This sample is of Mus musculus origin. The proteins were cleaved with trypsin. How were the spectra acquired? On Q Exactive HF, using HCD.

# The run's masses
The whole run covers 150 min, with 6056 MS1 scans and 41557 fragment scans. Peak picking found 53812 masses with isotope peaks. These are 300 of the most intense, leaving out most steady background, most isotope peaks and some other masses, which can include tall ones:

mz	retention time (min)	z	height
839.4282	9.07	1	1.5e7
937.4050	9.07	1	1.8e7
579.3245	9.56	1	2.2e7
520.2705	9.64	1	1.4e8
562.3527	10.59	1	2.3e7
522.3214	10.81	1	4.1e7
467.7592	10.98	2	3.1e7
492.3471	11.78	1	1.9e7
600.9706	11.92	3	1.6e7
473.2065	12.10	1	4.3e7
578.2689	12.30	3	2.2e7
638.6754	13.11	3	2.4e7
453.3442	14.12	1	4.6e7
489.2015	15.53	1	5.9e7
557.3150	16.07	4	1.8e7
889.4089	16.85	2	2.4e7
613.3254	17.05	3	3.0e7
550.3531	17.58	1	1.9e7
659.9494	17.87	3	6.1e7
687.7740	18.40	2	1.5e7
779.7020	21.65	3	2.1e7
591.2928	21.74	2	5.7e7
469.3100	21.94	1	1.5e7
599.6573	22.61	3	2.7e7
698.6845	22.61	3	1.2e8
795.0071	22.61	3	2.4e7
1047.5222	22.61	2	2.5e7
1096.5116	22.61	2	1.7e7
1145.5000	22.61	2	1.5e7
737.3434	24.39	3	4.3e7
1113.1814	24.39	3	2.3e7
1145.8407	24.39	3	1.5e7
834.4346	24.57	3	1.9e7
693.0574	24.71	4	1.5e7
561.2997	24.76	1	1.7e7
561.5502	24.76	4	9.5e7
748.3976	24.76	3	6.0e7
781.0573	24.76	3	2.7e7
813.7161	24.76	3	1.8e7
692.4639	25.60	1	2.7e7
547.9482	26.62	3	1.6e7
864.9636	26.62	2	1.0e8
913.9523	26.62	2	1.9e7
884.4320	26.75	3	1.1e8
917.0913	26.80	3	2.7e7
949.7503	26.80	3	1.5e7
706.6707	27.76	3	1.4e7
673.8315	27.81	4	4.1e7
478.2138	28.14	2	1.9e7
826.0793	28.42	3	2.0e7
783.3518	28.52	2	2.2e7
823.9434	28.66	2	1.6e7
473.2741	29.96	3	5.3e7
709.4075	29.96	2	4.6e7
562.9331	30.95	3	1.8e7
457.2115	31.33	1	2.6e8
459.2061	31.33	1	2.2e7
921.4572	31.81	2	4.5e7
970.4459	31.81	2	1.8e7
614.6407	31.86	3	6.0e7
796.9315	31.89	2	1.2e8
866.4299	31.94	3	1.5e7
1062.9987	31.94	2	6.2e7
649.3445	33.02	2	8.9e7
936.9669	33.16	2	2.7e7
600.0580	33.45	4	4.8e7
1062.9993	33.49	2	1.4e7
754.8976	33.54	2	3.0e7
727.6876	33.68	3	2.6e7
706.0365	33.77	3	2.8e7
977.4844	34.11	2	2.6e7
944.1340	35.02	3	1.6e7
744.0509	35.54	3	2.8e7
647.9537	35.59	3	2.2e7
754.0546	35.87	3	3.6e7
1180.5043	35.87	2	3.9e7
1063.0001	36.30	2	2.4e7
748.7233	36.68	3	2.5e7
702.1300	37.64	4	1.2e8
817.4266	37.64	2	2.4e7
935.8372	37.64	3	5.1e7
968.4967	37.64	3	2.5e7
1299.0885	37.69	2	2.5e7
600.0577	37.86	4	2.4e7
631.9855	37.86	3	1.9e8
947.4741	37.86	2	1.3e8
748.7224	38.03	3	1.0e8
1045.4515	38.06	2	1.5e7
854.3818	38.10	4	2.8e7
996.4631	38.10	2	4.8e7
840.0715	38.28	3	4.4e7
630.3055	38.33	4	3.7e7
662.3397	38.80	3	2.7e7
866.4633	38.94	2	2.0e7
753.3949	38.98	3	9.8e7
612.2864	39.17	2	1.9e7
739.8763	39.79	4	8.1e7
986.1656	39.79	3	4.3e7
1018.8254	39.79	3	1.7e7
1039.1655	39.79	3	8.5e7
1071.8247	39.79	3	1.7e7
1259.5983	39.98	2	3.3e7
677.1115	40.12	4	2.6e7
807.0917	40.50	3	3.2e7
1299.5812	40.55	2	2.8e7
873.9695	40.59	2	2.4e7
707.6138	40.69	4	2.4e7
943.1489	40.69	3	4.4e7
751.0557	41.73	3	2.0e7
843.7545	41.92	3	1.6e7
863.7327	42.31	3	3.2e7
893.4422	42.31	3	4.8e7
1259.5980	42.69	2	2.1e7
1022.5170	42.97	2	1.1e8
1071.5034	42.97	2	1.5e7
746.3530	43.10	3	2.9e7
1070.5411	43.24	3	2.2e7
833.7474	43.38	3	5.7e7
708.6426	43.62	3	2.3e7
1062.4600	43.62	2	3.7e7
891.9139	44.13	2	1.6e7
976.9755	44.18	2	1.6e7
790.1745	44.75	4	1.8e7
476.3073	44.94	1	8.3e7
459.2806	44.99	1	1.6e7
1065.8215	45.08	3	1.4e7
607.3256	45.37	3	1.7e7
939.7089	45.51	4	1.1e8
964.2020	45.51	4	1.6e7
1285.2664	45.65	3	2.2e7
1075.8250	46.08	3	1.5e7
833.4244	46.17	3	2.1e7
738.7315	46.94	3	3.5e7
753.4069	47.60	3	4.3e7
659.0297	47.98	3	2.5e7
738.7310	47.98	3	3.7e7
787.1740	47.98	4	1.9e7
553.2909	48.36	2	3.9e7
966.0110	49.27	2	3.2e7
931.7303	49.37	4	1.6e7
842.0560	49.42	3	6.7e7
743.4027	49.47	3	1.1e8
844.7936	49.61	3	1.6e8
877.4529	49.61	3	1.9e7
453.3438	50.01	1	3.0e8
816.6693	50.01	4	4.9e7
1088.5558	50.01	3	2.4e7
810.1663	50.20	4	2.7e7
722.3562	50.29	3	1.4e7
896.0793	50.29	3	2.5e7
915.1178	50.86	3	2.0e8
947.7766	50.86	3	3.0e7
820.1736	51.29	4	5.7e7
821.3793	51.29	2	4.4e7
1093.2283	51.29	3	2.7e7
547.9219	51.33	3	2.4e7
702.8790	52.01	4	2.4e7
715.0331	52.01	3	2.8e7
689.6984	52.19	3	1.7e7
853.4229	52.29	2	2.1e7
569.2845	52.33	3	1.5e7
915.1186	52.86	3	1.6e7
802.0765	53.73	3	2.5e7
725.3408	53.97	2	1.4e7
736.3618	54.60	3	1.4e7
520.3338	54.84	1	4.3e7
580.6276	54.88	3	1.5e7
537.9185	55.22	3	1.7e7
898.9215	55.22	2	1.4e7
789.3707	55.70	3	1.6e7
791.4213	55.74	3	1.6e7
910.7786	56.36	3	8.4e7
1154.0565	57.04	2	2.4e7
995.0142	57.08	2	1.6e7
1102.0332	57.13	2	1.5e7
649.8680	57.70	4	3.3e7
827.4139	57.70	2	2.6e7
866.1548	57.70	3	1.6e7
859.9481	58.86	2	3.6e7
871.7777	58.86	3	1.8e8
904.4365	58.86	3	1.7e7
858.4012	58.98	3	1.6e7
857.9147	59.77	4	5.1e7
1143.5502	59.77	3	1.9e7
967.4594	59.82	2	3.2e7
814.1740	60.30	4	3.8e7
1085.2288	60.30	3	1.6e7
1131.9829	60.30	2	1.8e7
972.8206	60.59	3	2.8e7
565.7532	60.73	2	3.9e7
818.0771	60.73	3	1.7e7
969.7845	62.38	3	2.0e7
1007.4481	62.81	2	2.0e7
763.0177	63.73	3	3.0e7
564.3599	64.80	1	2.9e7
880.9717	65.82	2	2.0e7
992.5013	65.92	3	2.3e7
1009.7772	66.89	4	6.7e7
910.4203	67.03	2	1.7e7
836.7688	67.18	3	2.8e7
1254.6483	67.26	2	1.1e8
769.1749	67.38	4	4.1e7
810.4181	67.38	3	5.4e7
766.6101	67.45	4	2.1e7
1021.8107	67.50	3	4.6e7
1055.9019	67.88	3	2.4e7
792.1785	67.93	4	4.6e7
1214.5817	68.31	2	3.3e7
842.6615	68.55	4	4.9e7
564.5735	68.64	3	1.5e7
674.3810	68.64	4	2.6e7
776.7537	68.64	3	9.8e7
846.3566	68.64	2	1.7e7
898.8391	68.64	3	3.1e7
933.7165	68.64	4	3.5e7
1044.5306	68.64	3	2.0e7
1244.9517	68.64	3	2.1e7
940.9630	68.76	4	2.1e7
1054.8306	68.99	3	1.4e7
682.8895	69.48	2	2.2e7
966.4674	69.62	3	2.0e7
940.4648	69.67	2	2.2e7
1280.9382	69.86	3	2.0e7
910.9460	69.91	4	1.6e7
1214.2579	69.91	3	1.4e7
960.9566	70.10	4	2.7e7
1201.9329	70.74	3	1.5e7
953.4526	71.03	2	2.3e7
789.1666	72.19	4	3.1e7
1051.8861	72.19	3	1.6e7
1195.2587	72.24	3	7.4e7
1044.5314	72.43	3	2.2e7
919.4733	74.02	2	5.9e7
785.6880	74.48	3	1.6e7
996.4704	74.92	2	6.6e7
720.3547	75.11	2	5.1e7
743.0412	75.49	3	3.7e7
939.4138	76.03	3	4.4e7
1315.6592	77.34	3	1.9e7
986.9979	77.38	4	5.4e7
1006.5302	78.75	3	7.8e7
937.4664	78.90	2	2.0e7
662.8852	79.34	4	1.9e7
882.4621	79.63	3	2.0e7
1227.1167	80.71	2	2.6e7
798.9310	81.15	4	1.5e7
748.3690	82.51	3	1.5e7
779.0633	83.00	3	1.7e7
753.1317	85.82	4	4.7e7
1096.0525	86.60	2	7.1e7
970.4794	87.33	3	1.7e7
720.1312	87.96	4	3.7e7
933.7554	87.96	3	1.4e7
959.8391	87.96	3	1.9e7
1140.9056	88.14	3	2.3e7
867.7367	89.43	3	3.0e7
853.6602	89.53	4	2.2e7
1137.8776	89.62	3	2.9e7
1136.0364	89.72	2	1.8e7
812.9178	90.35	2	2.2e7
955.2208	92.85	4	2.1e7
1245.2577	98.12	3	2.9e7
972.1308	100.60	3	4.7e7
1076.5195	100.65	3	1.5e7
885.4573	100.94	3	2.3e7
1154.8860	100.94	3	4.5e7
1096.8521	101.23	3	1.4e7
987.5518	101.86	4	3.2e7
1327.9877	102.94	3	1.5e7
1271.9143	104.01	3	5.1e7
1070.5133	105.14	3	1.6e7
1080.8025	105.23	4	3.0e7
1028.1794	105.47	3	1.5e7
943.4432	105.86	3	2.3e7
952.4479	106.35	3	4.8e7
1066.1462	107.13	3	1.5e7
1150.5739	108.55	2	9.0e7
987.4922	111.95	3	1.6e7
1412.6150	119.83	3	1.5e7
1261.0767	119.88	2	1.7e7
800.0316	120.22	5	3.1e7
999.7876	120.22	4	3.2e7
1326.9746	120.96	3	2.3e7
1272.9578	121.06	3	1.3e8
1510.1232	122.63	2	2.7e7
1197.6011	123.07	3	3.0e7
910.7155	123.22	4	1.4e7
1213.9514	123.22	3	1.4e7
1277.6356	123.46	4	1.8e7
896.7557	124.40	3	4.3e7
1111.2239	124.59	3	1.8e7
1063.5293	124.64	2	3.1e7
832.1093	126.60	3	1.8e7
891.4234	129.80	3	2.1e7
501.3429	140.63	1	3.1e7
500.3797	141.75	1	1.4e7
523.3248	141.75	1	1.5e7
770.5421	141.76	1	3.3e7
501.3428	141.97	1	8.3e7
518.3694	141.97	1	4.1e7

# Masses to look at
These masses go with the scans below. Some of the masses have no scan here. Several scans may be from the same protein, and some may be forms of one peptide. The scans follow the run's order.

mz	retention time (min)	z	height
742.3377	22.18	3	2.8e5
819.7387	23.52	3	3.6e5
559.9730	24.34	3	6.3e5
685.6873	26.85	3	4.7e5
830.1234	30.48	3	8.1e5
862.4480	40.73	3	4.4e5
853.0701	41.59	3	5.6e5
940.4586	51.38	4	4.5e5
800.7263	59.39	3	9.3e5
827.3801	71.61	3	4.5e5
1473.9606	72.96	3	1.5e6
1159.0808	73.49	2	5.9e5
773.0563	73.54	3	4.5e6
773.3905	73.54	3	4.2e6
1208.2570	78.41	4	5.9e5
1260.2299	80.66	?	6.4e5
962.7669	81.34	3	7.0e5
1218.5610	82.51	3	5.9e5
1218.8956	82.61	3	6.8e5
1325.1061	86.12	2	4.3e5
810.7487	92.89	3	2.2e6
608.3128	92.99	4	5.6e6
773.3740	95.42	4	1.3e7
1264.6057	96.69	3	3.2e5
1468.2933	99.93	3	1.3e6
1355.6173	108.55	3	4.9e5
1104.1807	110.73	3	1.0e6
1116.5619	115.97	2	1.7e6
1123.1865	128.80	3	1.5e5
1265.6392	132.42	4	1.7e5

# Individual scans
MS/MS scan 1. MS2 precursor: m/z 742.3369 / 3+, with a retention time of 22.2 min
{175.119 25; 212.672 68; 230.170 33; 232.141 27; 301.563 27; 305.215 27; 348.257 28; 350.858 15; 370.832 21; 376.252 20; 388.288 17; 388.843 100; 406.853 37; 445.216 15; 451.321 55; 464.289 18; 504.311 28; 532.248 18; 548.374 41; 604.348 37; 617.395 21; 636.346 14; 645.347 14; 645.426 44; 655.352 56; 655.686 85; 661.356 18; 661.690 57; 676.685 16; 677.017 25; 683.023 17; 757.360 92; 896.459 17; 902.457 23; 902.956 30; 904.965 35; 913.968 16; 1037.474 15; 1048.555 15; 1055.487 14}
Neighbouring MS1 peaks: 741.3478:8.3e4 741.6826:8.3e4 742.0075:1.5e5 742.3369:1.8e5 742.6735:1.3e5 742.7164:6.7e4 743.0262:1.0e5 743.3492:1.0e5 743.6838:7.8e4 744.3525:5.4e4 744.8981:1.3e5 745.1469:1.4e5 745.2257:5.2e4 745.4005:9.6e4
ID: [TMTpro]-AGALM[Oxidation]ARPNS[Phospho]PQSSGS[Phospho]GR via the M+1 peak
Assignment confidence: 65%
Other possibilities: [TMTpro]-AGALM[Oxidation]ARPNS[Phospho]PQSS[Phospho]GSGR via the M+1 peak, probability 20%
The site of the modification is ambiguous.
Annotated peaks under the best match: 175.119 -> y1, 232.141 -> y2, 305.215 -> tag ion, 348.257 -> a1, 376.252 -> b1, 445.216 -> y5-H3PO4, 504.311 -> b3, 532.248 -> y6-H3PO4, 617.395 -> b4, 636.346 -> b10-H3PO4^2, 757.360 -> y8-H3PO4

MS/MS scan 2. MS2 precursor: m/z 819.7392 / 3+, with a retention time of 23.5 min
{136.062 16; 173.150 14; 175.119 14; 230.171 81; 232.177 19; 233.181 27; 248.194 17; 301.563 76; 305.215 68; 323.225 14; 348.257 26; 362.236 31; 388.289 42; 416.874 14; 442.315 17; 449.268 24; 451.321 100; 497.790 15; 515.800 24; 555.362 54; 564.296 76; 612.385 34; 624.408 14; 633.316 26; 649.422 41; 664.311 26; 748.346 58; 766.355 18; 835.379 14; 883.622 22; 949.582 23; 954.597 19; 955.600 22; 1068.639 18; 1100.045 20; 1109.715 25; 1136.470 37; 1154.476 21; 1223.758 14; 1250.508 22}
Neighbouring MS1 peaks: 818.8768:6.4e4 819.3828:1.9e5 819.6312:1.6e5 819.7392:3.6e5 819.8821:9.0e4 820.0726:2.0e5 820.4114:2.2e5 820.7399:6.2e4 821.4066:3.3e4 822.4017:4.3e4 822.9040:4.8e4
ID: [TMTpro]-GSDSDS[Phospho]EGDNPEK[TMTpro]K[TMTpro]
Assignment confidence: 85%
Other possibilities: [TMTpro]-GSDS[Phospho]DSEGDNPEK[TMTpro]K[TMTpro], probability 15%
The site of the modification is ambiguous.
Annotated peaks under the best match: 305.215 -> tag ion, 362.236 -> b1, 442.315 -> y2^2, 449.268 -> b2, 451.321 -> y1, 555.362 -> y4^2, 564.296 -> b3, 612.385 -> y5^2, 633.316 -> b4-H2O, 748.346 -> b5-H2O, 766.355 -> b5, 835.379 -> b6-H3PO4, 883.622 -> y2, 1109.715 -> y4, 1136.470 -> b9-H3PO4, 1223.758 -> y5, 1250.508 -> b10-H3PO4

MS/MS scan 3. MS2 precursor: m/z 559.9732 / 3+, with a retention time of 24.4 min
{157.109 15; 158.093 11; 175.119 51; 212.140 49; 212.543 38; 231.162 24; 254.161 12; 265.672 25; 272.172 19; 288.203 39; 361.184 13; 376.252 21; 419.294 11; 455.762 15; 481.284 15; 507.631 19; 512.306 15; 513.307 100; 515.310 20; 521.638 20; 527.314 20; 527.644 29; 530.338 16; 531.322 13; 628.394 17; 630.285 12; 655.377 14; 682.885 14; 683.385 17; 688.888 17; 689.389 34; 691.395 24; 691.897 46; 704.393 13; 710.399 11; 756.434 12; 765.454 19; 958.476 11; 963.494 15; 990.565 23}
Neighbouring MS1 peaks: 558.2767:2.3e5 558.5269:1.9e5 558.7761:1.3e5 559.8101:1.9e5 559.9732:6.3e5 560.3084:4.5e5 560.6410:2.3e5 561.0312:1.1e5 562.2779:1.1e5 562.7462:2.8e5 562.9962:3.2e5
ID: [TMTpro]-RS[Phospho]PQHLFRPR
Assignment confidence: 90%
Other possibilities: none in contention
Annotated peaks: 157.109 -> y1-H2O, 158.093 -> y1-NH3, 175.119 -> y1, 231.162 -> b1^2, 254.161 -> y2-H2O, 265.672 -> b2-H3PO4^2, 272.172 -> y2, 527.314 -> prec-H3PO4^3, 527.644 -> prec-H3PO4^3+i, 530.338 -> b2-H3PO4

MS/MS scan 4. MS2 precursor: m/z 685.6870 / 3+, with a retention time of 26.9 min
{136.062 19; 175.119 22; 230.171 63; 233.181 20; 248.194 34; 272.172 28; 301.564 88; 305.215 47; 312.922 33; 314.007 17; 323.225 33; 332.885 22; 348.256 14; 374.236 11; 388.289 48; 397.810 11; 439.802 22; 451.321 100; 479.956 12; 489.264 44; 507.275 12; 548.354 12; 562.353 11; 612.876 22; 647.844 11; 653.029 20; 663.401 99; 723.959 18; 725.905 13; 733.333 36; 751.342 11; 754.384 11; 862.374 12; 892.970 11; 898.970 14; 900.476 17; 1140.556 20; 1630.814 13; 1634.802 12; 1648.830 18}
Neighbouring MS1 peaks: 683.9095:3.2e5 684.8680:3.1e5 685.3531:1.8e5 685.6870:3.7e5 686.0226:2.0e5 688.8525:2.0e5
ID: [TMTpro]-S[Phospho]DEDEK[TMTpro]PDK[TMTpro]
Assignment confidence: 95%
Other possibilities: none in contention
Annotated peaks: 305.215 -> tag ion, 451.321 -> y1, 489.264 -> b2-H3PO4, 548.354 -> y4^2, 612.876 -> y5^2, 647.844 -> b6-H3PO4^2, 653.029 -> prec-H3PO4^3, 663.401 -> y3, 725.905 -> y7-H2O^2, 733.333 -> b4-H3PO4, 862.374 -> b5-H3PO4

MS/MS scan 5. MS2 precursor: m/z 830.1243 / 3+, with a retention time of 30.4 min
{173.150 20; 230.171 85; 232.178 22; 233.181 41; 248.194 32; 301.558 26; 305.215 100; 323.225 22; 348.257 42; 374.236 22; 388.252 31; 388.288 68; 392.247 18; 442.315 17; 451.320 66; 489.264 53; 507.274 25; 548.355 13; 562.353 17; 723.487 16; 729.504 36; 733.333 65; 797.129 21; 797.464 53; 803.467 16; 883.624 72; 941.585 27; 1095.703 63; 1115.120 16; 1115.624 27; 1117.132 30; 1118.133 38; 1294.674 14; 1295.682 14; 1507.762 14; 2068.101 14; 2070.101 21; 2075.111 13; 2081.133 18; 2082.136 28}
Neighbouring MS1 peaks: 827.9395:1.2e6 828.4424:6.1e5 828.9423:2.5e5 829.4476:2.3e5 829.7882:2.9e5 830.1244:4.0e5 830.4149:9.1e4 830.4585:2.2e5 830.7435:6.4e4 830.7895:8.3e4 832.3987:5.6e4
ID: [TMTpro]-S[Phospho]DEDEK[TMTpro]PDK[TMTpro]K[TMTpro] via the M+1 peak
Assignment confidence: 99%
Other possibilities: none in contention
Annotated peaks: 305.215 -> tag ion, 442.315 -> y2^2, 451.320 -> y1, 489.264 -> b2-H3PO4, 548.355 -> y4^2, 733.333 -> b4-H3PO4, 797.129 -> prec-H3PO4^3, 797.464 -> prec-H3PO4^3+i, 883.624 -> y2, 1095.703 -> y4, 1294.674 -> b6-H3PO4, 1295.682 -> b6-H3PO4+i

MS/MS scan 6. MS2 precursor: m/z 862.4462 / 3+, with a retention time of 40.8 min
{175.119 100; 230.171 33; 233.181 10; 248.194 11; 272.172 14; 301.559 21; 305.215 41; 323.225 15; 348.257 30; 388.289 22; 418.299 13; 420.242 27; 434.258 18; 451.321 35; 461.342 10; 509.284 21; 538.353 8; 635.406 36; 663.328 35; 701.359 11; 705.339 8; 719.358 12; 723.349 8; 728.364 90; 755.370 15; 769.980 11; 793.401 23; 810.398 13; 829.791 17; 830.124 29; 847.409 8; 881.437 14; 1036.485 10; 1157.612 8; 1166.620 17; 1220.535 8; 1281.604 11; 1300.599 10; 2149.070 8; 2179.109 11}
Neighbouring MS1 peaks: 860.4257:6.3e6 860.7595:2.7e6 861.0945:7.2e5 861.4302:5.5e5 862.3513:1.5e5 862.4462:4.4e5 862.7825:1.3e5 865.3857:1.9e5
ID: [TMTpro]-ESS[Phospho]DEDRDSK[TMTpro]LPSK[TMTpro]
Assignment confidence: 50%
Other possibilities: [TMTpro]-ES[Phospho]SDEDRDSK[TMTpro]LPSK[TMTpro], probability 40%; [TMTpro]-ESSDEDRDS[Phospho]K[TMTpro]LPSK[TMTpro], probability 10%
The site of the modification is ambiguous.
Annotated peaks under the best match: 305.215 -> tag ion, 434.258 -> b1, 451.321 -> y1, 538.353 -> y2, 635.406 -> y3, 705.339 -> b4-H3PO4, 769.980 -> y8^2, 829.791 -> prec-H3PO4^3, 830.124 -> prec-H3PO4^3+i, 1220.535 -> b8-H3PO4

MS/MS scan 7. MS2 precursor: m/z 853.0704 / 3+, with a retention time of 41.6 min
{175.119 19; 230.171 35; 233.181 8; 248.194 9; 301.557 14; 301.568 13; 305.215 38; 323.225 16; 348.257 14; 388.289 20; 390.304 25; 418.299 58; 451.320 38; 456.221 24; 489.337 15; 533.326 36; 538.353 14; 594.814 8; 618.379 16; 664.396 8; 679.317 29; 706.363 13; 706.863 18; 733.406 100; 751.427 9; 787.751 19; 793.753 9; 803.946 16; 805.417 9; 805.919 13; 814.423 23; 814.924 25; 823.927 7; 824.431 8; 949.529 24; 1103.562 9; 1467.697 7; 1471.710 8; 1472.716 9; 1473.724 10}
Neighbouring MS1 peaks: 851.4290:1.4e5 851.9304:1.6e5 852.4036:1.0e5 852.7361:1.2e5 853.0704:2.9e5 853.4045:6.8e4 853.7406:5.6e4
ID: [TMTpro]-IAEDPSRDGPS[Phospho]PTSGS[Phospho]SK[TMTpro] via the M+1 peak
Assignment confidence: 70%
Other possibilities: [TMTpro]-IAEDPSRDGPS[Phospho]PTS[Phospho]GSSK[TMTpro] via the M+1 peak, probability 20%
The site of the modification is ambiguous.
Annotated peaks under the best match: 305.215 -> tag ion, 390.304 -> a1, 418.299 -> b1, 451.320 -> y1, 456.221 -> int. DPSR, 489.337 -> b2, 538.353 -> y2, 594.814 -> b8^2, 618.379 -> b3, 664.396 -> y4-H3PO4, 706.363 -> b11-H3PO4^2, 706.863 -> b11-H3PO4^2+i, 733.406 -> b4, 751.427 -> y5-H3PO4, 805.417 -> b13-H3PO4^2, 805.919 -> b13-H3PO4^2+i, 949.529 -> y7-H3PO4

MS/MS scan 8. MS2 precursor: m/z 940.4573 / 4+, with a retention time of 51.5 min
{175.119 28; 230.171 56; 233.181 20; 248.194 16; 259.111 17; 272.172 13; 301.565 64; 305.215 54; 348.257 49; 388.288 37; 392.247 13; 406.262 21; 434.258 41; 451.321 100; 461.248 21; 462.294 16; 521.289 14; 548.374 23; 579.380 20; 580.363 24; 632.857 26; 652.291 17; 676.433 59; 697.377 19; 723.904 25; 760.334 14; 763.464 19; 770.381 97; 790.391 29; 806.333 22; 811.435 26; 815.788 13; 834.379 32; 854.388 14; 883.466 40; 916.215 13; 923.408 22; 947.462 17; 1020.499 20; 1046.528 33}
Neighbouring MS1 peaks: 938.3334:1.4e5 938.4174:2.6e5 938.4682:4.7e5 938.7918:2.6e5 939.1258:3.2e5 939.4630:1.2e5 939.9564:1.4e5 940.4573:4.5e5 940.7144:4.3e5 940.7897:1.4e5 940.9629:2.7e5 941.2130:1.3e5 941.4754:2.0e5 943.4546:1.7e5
ID: [TMTpro]-EGK[TMTpro]PEDEVEPEDEEK[TMTpro]S[Phospho]DEDEK[TMTpro]
Assignment confidence: 90%
Other possibilities: none in contention
Annotated peaks: 305.215 -> tag ion, 406.262 -> a1, 434.258 -> b1, 451.321 -> y1, 462.294 -> b3^2, 580.363 -> y2, 632.857 -> b6^2, 697.377 -> b7^2, 811.435 -> b9^2, 1020.499 -> y12-H3PO4^2

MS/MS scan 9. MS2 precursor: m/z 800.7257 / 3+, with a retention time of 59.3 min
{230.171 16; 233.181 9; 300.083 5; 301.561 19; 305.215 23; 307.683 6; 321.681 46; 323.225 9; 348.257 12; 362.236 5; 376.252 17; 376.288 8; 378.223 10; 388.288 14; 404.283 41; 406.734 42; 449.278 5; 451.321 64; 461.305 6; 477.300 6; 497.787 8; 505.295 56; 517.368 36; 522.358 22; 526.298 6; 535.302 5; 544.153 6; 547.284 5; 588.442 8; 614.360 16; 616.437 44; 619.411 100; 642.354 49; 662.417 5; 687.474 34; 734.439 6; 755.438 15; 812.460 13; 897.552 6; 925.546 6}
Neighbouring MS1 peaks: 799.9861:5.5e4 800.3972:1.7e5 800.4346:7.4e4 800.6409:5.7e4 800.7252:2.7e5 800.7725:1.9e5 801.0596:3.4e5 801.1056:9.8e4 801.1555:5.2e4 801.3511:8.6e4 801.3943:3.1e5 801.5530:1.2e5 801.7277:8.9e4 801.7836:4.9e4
ID: [TMTpro]-AEHLGLS[Phospho]GADSDEDPAK[TMTpro]
Assignment confidence: 65%
Other possibilities: [TMTpro]-AEHLGLSGADS[Phospho]DEDPAK[TMTpro], probability 30%
The site of the modification is ambiguous.
Annotated peaks under the best match: 305.215 -> tag ion, 321.681 -> b3^2, 348.257 -> a1, 376.252 -> b1, 378.223 -> b4^2, 406.734 -> b5^2, 451.321 -> y1, 477.300 -> a2, 497.787 -> b7-H3PO4^2, 505.295 -> b2, 522.358 -> y2, 526.298 -> b8-H3PO4^2, 614.360 -> a3, 619.411 -> y3, 642.354 -> b3, 734.439 -> y4, 755.438 -> b4, 812.460 -> b5, 897.552 -> a6, 925.546 -> b6

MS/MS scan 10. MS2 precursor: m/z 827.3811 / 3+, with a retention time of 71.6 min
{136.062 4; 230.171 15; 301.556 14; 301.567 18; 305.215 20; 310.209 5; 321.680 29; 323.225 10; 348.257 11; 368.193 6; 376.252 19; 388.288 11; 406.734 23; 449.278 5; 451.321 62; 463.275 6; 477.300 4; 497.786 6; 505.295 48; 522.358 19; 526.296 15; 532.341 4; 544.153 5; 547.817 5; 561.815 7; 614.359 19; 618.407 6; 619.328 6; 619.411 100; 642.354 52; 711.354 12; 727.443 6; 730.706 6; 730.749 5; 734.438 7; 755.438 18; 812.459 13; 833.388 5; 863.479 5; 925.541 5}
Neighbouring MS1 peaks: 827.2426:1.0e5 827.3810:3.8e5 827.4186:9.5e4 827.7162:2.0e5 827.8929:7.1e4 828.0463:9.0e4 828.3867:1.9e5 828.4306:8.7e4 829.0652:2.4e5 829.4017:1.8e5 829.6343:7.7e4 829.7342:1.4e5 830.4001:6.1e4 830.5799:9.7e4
ID: [TMTpro]-AEHLGLS[Phospho]GADS[Phospho]DEDPAK[TMTpro]
Assignment confidence: 99%
Other possibilities: none in contention
Annotated peaks: 305.215 -> tag ion, 310.209 -> y3^2, 321.680 -> b3^2, 348.257 -> a1, 376.252 -> b1, 406.734 -> b5^2, 451.321 -> y1, 463.275 -> b6^2, 477.300 -> a2, 497.786 -> b7-H3PO4^2, 505.295 -> b2, 522.358 -> y2, 526.296 -> b8-H3PO4^2, 561.815 -> b9-H3PO4^2, 614.359 -> a3, 619.328 -> b10-H3PO4^2, 619.411 -> y3, 642.354 -> b3, 727.443 -> a4, 734.438 -> y4, 755.438 -> b4, 812.459 -> b5, 863.479 -> y5, 925.541 -> b6

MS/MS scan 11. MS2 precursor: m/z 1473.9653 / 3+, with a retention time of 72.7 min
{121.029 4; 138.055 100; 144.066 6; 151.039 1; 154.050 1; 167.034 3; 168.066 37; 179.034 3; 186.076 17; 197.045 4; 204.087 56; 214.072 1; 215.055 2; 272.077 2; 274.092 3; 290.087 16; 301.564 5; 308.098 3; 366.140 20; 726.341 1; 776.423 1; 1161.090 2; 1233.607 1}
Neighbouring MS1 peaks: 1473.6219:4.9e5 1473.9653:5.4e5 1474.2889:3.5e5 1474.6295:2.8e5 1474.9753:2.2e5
ID: not identified

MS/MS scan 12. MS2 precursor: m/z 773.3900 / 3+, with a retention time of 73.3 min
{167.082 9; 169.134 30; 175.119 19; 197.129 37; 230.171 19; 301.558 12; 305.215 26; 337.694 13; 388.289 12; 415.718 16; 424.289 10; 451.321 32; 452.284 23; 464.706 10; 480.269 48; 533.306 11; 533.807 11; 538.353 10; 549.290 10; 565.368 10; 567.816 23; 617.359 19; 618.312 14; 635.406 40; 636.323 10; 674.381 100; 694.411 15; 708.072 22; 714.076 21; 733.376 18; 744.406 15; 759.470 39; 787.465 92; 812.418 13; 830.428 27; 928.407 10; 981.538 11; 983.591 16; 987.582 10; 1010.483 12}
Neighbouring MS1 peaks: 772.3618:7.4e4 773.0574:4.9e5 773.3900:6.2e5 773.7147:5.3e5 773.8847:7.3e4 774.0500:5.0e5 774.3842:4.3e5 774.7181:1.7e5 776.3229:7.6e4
ID: [TMTpro]-FLEQSRS[Phospho]PSVS[Phospho]PSK[TMTpro] via the M+1 peak
Assignment confidence: 65%
Other possibilities: [TMTpro]-FLEQSRS[Phospho]PS[Phospho]VSPSK[TMTpro] via the M+1 peak, probability 5%
The site of the modification is ambiguous.
Annotated peaks under the best match: 305.215 -> tag ion, 424.289 -> a1, 451.321 -> y1, 452.284 -> b1, 533.306 -> b6^2, 533.807 -> b6^2+i, 538.353 -> y2, 565.368 -> b2, 567.816 -> b7-H3PO4^2, 635.406 -> y3, 694.411 -> b3, 987.582 -> y7-H3PO4

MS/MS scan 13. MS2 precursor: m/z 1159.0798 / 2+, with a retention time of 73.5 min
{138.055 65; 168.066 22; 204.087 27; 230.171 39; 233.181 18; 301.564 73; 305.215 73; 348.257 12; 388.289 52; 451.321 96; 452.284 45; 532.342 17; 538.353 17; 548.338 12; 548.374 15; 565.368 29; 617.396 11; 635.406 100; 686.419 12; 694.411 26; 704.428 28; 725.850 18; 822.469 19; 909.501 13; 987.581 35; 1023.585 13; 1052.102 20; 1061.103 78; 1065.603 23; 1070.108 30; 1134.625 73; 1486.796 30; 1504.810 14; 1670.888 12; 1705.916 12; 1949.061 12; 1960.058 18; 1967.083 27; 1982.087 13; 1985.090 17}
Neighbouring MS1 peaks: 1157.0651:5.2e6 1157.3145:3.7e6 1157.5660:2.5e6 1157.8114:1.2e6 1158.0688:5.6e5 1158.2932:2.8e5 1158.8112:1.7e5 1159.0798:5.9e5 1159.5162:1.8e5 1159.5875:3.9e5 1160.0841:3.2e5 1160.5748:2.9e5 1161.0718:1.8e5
ID: [TMTpro]-FLEQSRS[Phospho]PSVS[Phospho]PSK[TMTpro]
Assignment confidence: 95%
Other possibilities: none in contention
Annotated peaks: 305.215 -> tag ion, 451.321 -> y1, 452.284 -> b1, 538.353 -> y2, 565.368 -> b2, 617.396 -> y3-H2O, 635.406 -> y3, 694.411 -> b3, 704.428 -> y4-H3PO4, 822.469 -> b4, 909.501 -> b5, 987.581 -> y7-H3PO4, 1065.603 -> b6, 1134.625 -> b7-H3PO4

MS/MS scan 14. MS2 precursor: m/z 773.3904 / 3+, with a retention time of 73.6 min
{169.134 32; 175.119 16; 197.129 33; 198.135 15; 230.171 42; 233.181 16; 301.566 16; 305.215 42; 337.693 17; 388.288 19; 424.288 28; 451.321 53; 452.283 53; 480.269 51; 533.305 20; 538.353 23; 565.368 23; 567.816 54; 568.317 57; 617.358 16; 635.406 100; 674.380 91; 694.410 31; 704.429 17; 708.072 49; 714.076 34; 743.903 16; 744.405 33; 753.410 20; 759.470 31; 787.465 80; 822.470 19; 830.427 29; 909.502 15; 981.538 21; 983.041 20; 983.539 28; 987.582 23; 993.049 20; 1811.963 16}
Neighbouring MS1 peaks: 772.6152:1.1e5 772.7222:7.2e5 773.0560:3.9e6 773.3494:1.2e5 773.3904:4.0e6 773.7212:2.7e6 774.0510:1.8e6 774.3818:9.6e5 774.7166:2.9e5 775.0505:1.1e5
ID: [TMTpro]-FLEQSRS[Phospho]PSVS[Phospho]PSK[TMTpro] via the M+1 peak
Assignment confidence: 98%
Other possibilities: none in contention
Annotated peaks: 305.215 -> tag ion, 424.288 -> a1, 451.321 -> y1, 452.283 -> b1, 533.305 -> b6^2, 538.353 -> y2, 565.368 -> b2, 567.816 -> b7-H3PO4^2, 568.317 -> b7-H3PO4^2+i, 635.406 -> y3, 694.410 -> b3, 704.429 -> y4-H3PO4, 822.470 -> b4, 909.502 -> b5, 987.582 -> y7-H3PO4

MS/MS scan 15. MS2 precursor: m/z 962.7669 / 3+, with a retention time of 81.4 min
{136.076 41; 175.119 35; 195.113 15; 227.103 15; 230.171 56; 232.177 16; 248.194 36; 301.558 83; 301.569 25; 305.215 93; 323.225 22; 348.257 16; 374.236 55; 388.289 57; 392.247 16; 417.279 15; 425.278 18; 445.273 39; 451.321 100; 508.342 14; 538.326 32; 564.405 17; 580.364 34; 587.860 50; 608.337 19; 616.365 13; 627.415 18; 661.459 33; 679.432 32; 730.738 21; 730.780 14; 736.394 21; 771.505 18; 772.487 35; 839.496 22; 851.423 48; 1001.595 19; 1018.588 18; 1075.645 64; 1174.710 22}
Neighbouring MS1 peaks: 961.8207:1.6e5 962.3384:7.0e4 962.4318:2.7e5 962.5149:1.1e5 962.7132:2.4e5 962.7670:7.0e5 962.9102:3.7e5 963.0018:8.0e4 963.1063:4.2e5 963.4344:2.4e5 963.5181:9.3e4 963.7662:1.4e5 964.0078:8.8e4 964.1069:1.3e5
ID: [TMTpro]-S[Phospho]AYQDY[Phospho]DSDSDVPEELK[TMTpro]R via the M+1 peak
Assignment confidence: 50%
Other possibilities: [TMTpro]-S[Phospho]AYQDYDS[Phospho]DSDVPEELK[TMTpro]R via the M+1 peak, probability 20%; [TMTpro]-S[Phospho]AYQDYDSDS[Phospho]DVPEELK[TMTpro]R via the M+1 peak, probability 5%
The site of the modification is ambiguous.
Annotated peaks under the best match: 136.076 -> Y immonium, 175.119 -> y1, 305.215 -> tag ion, 425.278 -> y4^2, 445.273 -> b2-H3PO4, 538.326 -> y6^2, 587.860 -> y7^2, 608.337 -> b3-H3PO4, 736.394 -> b4-H3PO4, 851.423 -> b5-H3PO4, 1075.645 -> y6, 1174.710 -> y7

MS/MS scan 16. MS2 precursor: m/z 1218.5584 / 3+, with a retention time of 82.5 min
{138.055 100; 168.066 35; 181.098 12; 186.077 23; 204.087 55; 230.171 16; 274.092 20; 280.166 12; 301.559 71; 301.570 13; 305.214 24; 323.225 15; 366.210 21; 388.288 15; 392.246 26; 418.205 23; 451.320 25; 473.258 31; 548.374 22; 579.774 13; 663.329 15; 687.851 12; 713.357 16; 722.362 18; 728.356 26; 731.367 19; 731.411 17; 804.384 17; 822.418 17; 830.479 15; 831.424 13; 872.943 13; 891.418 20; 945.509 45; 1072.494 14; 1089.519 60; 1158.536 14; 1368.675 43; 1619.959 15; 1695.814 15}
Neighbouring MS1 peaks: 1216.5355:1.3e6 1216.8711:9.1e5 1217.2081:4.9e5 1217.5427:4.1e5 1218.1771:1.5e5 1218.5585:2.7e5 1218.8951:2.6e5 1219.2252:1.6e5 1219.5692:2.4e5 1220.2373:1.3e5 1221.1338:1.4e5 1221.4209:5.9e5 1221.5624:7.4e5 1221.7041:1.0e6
ID: [TMTpro]-RSNS[Phospho]VDTGPSSSLSTPTEPLS[Phospho]PTSSLGEERN
Assignment confidence: 60%
Other possibilities: [TMTpro]-RS[Phospho]NSVDTGPSSSLSTPTEPLS[Phospho]PTSSLGEERN, probability 30%
The site of the modification is ambiguous.
Annotated peaks under the best match: 305.214 -> tag ion, 366.210 -> b4-H3PO4^2, 418.205 -> y3, 473.258 -> b6-H3PO4^2, 579.774 -> y11-H3PO4^2, 687.851 -> b11-H3PO4^2, 731.367 -> b12-H3PO4^2, 731.411 -> b4-H3PO4, 804.384 -> y7, 830.479 -> b5-H3PO4, 831.424 -> b14-H3PO4^2, 891.418 -> y8, 945.509 -> b6-H3PO4, 1072.494 -> y10-NH3, 1089.519 -> y10, 1158.536 -> y11-H3PO4, 1368.675 -> y13-H3PO4, 1695.814 -> y16-H3PO4

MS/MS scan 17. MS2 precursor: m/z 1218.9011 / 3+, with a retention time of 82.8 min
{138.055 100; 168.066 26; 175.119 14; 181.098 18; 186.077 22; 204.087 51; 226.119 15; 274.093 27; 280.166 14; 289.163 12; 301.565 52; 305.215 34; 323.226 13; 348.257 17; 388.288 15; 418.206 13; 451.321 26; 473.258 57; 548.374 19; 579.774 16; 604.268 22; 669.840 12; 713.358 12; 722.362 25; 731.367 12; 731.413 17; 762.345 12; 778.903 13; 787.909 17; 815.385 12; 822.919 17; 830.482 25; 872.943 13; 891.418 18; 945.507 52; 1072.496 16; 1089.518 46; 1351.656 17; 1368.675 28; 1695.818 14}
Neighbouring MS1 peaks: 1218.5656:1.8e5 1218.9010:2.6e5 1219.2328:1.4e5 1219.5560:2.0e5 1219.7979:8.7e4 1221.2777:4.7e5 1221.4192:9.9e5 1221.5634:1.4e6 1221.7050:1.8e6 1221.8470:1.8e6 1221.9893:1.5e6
ID: [TMTpro]-RSNS[Phospho]VDTGPSSSLSTPTEPLS[Phospho]PTSSLGEERN via the M+1 peak
Assignment confidence: 50%
Other possibilities: [TMTpro]-RS[Phospho]NSVDTGPSSSLSTPTEPLS[Phospho]PTSSLGEERN via the M+1 peak, probability 40%
The site of the modification is ambiguous.
Annotated peaks under the best match: 289.163 -> y2, 305.215 -> tag ion, 418.206 -> y3, 473.258 -> b6-H3PO4^2, 579.774 -> y11-H3PO4^2, 604.268 -> y5, 731.367 -> b12-H3PO4^2, 731.413 -> b4-H3PO4, 787.909 -> b13-H3PO4^2, 830.482 -> b5-H3PO4, 891.418 -> y8, 945.507 -> b6-H3PO4, 1072.496 -> y10-NH3, 1089.518 -> y10, 1368.675 -> y13-H3PO4, 1695.818 -> y16-H3PO4

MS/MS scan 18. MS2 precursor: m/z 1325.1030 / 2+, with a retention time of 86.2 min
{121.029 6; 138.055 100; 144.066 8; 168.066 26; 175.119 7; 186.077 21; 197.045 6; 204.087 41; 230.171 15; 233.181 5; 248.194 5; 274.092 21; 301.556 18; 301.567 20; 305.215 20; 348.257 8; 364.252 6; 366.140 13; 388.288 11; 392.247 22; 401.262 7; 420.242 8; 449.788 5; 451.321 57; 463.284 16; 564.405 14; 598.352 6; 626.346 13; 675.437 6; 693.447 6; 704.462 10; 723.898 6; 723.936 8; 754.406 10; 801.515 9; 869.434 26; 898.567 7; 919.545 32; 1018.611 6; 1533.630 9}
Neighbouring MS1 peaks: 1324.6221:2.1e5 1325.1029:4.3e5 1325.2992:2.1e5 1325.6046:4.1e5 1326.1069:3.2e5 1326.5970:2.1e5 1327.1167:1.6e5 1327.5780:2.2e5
ID: [TMTpro]-SAYQDYDS[Phospho]DSDVPEELK[TMTpro]
Assignment confidence: 60%
Other possibilities: [TMTpro]-SAYQDYDSDS[Phospho]DVPEELK[TMTpro], probability 25%
The site of the modification is ambiguous.
Annotated peaks under the best match: 305.215 -> tag ion, 364.252 -> a1, 392.247 -> b1, 451.321 -> y1, 463.284 -> b2, 564.405 -> y2, 598.352 -> a3, 626.346 -> b3, 675.437 -> y3-H2O, 693.447 -> y3, 754.406 -> b4, 869.434 -> b5, 919.545 -> y5, 1018.611 -> y6, 1533.630 -> b11-H3PO4

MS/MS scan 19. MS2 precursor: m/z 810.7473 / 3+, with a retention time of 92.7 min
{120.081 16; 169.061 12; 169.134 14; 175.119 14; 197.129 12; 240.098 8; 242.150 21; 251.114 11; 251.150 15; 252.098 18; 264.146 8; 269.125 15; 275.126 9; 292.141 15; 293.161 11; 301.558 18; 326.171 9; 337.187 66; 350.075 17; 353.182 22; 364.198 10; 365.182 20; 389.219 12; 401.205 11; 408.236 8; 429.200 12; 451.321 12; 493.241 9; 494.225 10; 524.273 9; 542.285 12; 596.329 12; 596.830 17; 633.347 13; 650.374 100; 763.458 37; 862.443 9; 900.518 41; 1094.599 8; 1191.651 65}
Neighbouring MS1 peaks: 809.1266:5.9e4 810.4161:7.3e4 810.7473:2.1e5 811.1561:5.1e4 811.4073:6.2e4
ID: [TMTpro]-K[TMTpro]Y[Phospho]GGPPPGWDSTPPER via the M+1 peak
Assignment confidence: 50%
Other possibilities: none in contention
Annotated peaks: 175.119 -> y1, 596.329 -> b5^2, 596.830 -> b5^2+i, 1094.599 -> b4, 1191.651 -> b5

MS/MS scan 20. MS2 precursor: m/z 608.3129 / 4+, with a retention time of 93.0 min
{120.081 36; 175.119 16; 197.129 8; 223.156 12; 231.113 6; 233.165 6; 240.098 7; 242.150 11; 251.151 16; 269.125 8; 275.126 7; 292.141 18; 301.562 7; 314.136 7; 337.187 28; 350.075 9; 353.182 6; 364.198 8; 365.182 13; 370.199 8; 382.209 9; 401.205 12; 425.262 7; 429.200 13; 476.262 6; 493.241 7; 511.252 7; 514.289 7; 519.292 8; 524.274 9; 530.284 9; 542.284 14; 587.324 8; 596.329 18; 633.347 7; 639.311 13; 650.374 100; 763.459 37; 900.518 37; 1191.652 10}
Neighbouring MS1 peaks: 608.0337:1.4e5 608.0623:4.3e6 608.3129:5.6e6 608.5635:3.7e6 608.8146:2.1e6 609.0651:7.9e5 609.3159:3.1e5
ID: none found

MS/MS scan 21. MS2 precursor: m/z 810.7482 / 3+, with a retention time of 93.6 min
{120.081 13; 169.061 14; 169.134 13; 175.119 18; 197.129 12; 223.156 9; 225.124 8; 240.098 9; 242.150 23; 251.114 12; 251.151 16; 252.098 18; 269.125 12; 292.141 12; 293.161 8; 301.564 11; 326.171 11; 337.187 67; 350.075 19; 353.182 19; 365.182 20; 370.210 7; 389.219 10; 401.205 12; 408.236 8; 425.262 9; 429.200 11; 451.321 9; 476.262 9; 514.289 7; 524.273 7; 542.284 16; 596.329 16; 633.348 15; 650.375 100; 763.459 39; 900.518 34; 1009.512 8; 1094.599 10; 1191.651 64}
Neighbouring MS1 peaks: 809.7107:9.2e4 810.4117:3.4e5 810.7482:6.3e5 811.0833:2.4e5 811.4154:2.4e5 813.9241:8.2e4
ID: no peptide assigned

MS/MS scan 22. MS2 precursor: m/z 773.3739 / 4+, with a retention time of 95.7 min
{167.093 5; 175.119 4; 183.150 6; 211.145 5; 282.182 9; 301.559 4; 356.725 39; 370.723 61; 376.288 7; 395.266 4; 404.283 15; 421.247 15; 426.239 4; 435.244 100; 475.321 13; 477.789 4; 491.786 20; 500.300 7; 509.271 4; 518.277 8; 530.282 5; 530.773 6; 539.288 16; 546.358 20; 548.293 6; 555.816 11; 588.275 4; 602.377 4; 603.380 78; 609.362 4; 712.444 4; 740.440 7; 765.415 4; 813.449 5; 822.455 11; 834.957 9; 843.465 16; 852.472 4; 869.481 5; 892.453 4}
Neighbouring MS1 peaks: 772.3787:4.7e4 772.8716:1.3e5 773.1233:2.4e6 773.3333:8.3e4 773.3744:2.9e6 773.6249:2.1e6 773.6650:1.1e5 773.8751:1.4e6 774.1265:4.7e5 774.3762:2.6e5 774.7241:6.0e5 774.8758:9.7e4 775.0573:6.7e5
ID: none found

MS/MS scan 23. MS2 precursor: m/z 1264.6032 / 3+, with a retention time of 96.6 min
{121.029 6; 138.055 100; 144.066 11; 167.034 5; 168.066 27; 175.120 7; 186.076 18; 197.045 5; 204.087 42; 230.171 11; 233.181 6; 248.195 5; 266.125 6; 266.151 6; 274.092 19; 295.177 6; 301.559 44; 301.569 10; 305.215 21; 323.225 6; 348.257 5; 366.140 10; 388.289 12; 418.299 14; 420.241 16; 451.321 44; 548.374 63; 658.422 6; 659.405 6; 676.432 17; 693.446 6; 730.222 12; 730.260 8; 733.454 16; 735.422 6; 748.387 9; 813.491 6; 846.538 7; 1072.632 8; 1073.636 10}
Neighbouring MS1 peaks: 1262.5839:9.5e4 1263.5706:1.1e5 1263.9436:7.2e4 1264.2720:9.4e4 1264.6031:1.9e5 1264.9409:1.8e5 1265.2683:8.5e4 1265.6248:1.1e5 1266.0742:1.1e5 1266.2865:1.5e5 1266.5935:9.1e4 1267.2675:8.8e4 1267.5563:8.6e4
ID: [TMTpro]-DK[TMTpro]WS[Phospho]TDQEDGSDQDLAGT[Phospho]PELGPQK[TMTpro] via the M+2 peak
Assignment confidence: 30%
Other possibilities: [TMTpro]-DK[TMTpro]WST[Phospho]DQEDGSDQDLAGT[Phospho]PELGPQK[TMTpro] via the M+2 peak, probability 20%; [TMTpro]-DK[TMTpro]WSTDQEDGS[Phospho]DQDLAGT[Phospho]PELGPQK[TMTpro] via the M+2 peak, probability 20%; [TMTpro]-DK[TMTpro]WS[Phospho]TDQEDGS[Phospho]DQDLAGTPELGPQK[TMTpro] via the M+2 peak, probability 5%
The site of the modification is ambiguous.
Annotated peaks under the best match: 305.215 -> tag ion, 420.241 -> b1, 451.321 -> y1, 658.422 -> y3-H2O, 659.405 -> y3-NH3, 676.432 -> y3, 733.454 -> y4, 846.538 -> y5, 1072.632 -> y7, 1073.636 -> y7+i

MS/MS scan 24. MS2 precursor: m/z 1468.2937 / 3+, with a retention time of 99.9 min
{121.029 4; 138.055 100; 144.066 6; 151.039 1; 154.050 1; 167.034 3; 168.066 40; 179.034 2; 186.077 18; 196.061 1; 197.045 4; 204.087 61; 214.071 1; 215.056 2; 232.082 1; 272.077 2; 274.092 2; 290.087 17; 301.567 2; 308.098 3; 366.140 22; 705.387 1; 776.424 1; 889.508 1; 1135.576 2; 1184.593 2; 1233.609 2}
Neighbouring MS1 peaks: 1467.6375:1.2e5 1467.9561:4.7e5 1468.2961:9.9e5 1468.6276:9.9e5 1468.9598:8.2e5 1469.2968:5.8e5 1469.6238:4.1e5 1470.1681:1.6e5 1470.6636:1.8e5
ID: unknown

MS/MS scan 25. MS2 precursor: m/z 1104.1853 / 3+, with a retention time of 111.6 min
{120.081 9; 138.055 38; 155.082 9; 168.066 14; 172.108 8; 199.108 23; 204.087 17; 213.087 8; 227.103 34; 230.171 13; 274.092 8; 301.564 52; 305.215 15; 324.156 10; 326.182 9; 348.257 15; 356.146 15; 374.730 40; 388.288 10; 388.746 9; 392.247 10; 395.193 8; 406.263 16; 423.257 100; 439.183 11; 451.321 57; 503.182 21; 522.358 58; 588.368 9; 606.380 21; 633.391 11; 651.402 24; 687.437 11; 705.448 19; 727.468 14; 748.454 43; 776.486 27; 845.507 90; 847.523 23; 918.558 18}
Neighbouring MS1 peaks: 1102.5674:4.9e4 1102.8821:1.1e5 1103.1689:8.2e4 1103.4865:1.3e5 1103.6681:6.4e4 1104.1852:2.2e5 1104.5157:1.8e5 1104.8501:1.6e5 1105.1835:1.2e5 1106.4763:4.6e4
ID: [TMTpro]-TLSVAAAFNEDEDS[Phospho]EPEEM[Oxidation]PPEAK[TMTpro]
Assignment confidence: 90%
Other possibilities: none in contention
Annotated peaks: 120.081 -> F immonium, 199.108 -> int. EP-CO, 227.103 -> int. EP, 305.215 -> tag ion, 324.156 -> int. PPE, 356.146 -> int. EPE, 374.730 -> y4^2, 395.193 -> int. PPEA, 406.263 -> b1, 423.257 -> y5^2, 451.321 -> y1, 503.182 -> int. PEEM[Oxidation], 522.358 -> y2, 588.368 -> b3-H2O, 606.380 -> b3, 633.391 -> y3-H2O, 651.402 -> y3, 687.437 -> b4-H2O, 705.448 -> b4, 748.454 -> y4, 776.486 -> b5, 845.507 -> y5, 847.523 -> b6, 918.558 -> b7

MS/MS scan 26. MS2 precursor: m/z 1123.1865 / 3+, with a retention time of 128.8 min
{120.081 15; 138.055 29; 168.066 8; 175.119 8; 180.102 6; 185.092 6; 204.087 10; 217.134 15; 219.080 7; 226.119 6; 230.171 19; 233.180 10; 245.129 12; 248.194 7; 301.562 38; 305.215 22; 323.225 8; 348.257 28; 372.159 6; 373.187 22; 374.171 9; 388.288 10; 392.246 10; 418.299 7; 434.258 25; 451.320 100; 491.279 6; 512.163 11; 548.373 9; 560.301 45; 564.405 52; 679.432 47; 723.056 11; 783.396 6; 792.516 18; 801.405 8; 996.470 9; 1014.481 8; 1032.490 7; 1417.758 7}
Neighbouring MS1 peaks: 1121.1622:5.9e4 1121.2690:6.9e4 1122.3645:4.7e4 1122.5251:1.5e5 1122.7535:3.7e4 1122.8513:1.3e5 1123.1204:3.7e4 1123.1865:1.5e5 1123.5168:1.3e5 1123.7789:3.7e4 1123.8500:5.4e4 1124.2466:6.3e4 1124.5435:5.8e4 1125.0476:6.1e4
ID: [TMTpro]-EGS[Phospho]PGSGSSPFQLM[Oxidation]ASS[Phospho]EEDIIDLK[TMTpro] via the M+2 peak
Assignment confidence: 30%
Other possibilities: [TMTpro]-EGS[Phospho]PGSGSSPFQLM[Oxidation]AS[Phospho]SEEDIIDLK[TMTpro] via the M+2 peak, probability 30%; [TMTpro]-EGS[Phospho]PGSGSS[Phospho]PFQLM[Oxidation]ASSEEDIIDLK[TMTpro] via the M+2 peak, probability 15%
The site of the modification is ambiguous.
Annotated peaks under the best match: 120.081 -> F immonium, 185.092 -> int. SP, 217.134 -> int. PF-CO, 219.080 -> int. M[Oxidation]A, 245.129 -> int. PF, 305.215 -> tag ion, 373.187 -> int. PFQ, 434.258 -> b1, 451.320 -> y1, 491.279 -> b2, 560.301 -> b3-H3PO4, 564.405 -> y2, 679.432 -> y3, 792.516 -> y4, 801.405 -> b6-H3PO4, 1032.490 -> b9-H3PO4

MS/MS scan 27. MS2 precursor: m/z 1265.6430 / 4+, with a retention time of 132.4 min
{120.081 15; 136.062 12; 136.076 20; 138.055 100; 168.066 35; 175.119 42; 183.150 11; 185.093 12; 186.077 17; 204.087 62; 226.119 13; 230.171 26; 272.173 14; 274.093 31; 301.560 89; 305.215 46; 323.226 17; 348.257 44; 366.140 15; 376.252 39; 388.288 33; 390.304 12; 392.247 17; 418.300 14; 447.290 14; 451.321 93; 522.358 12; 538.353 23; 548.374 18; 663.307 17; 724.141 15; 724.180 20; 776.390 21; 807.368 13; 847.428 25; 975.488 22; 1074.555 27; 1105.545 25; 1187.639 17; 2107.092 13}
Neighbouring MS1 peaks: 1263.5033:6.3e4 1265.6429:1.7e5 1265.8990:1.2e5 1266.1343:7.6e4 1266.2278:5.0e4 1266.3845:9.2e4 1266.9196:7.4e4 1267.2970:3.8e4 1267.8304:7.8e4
ID: [TMTpro]-AASEQQADASGGDS[Phospho]PK[TMTpro]DESK[TMTpro]PPYSYAQLIVQAISSAQDR via the M+1 peak
Assignment confidence: 55%
Other possibilities: [TMTpro]-AASEQQADAS[Phospho]GGDSPK[TMTpro]DESK[TMTpro]PPYSYAQLIVQAISSAQDR via the M+1 peak, probability 15%; [TMTpro]-AASEQQADASGGDSPK[TMTpro]DES[Phospho]K[TMTpro]PPYSYAQLIVQAISSAQDR via the M+1 peak, probability 10%
The site of the modification is ambiguous.
Annotated peaks under the best match: 136.076 -> Y immonium, 175.119 -> y1, 305.215 -> tag ion, 348.257 -> a1, 376.252 -> b1, 447.290 -> b2, 663.307 -> y6, 776.390 -> y7, 847.428 -> y8, 975.488 -> y9, 1074.555 -> y10, 1105.545 -> b8, 1187.639 -> y11, 2107.092 -> y19

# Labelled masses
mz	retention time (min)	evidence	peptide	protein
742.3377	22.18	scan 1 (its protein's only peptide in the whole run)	[TMTpro]-AGALM[Oxidation]ARPNS[Phospho]PQSSGS[Phospho]GR via the M+1 peak (site uncertain)	Ankrd63 (rests on one peptide)
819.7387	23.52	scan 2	[TMTpro]-GSDSDS[Phospho]EGDNPEK[TMTpro]K[TMTpro] (site uncertain)	Vps4a
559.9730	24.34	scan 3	[TMTpro]-RS[Phospho]PQHLFRPR	Adcy2
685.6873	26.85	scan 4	[TMTpro]-S[Phospho]DEDEK[TMTpro]PDK[TMTpro]	Tceal3
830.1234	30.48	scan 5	[TMTpro]-S[Phospho]DEDEK[TMTpro]PDK[TMTpro]K[TMTpro] via the M+1 peak	Tceal3
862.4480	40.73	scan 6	[TMTpro]-ESS[Phospho]DEDRDSK[TMTpro]LPSK[TMTpro] (site uncertain)	Rabl6
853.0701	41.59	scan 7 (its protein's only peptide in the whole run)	[TMTpro]-IAEDPSRDGPS[Phospho]PTSGS[Phospho]SK[TMTpro] via the M+1 peak (site uncertain)	Ryr2 (rests on one peptide)
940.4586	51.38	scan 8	[TMTpro]-EGK[TMTpro]PEDEVEPEDEEK[TMTpro]S[Phospho]DEDEK[TMTpro]	Tceal3
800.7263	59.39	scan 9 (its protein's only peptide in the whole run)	[TMTpro]-AEHLGLS[Phospho]GADSDEDPAK[TMTpro] (site uncertain)	Cobl (rests on one peptide)
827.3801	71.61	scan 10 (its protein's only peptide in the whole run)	[TMTpro]-AEHLGLS[Phospho]GADS[Phospho]DEDPAK[TMTpro]	Cobl (rests on one peptide)
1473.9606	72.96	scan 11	unknown	-
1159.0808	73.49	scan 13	[TMTpro]-FLEQSRS[Phospho]PSVS[Phospho]PSK[TMTpro]	Vps50
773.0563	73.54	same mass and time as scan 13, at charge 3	[TMTpro]-FLEQSRS[Phospho]PSVS[Phospho]PSK[TMTpro]	Vps50
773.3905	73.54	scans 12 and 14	[TMTpro]-FLEQSRS[Phospho]PSVS[Phospho]PSK[TMTpro] via the M+1 peak	Vps50
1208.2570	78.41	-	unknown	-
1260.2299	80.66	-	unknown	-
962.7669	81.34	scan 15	[TMTpro]-S[Phospho]AYQDY[Phospho]DSDSDVPEELK[TMTpro]R via the M+1 peak (uncertain)	Vps50, if the peptide is right
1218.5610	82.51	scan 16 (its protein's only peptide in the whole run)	[TMTpro]-RSNS[Phospho]VDTGPSSSLSTPTEPLS[Phospho]PTSSLGEERN (site uncertain)	Gys1 (rests on one peptide)
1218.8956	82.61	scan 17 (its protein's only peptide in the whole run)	[TMTpro]-RSNS[Phospho]VDTGPSSSLSTPTEPLS[Phospho]PTSSLGEERN via the M+1 peak (site uncertain)	Gys1 (rests on one peptide)
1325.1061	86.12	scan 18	[TMTpro]-SAYQDYDS[Phospho]DSDVPEELK[TMTpro] (site uncertain)	Vps50
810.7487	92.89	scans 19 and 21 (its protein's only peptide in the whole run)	[TMTpro]-K[TMTpro]Y[Phospho]GGPPPGWDSTPPER via the M+1 peak (uncertain)	A1cf, if the peptide is right (rests on one peptide)
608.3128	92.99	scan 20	unknown	-
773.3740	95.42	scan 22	unknown	-
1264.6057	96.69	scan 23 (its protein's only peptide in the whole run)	[TMTpro]-DK[TMTpro]WS[Phospho]TDQEDGSDQDLAGT[Phospho]PELGPQK[TMTpro] via the M+2 peak (only a guess)	Cobl, if the peptide is right (rests on one peptide)
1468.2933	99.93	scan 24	unknown	-
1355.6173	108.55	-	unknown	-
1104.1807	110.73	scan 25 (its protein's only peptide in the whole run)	[TMTpro]-TLSVAAAFNEDEDS[Phospho]EPEEM[Oxidation]PPEAK[TMTpro]	Pcnp (rests on one peptide)
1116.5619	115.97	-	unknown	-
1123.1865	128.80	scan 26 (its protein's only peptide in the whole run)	[TMTpro]-EGS[Phospho]PGSGSSPFQLM[Oxidation]ASS[Phospho]EEDIIDLK[TMTpro] via the M+2 peak (only a guess)	Garnl3, if the peptide is right (rests on one peptide)
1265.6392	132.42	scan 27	[TMTpro]-AASEQQADASGGDS[Phospho]PK[TMTpro]DESK[TMTpro]PPYSYAQLIVQAISSAQDR via the M+1 peak (site uncertain)	Foxk1

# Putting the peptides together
- Scans 4, 5 and 8: 3 peptides of Transcription elongation factor A protein-like 3 (Tceal3, Q8R0A5). These scans cover residues 15-39 of its 200 residues.
- Scans 13, 14 and 18: 2 peptides of Syndetin (Vps50, Q8CI71). These scans cover residues 488-501 and 552-568 of its 964 residues. Scans 12 and 15 may belong here too.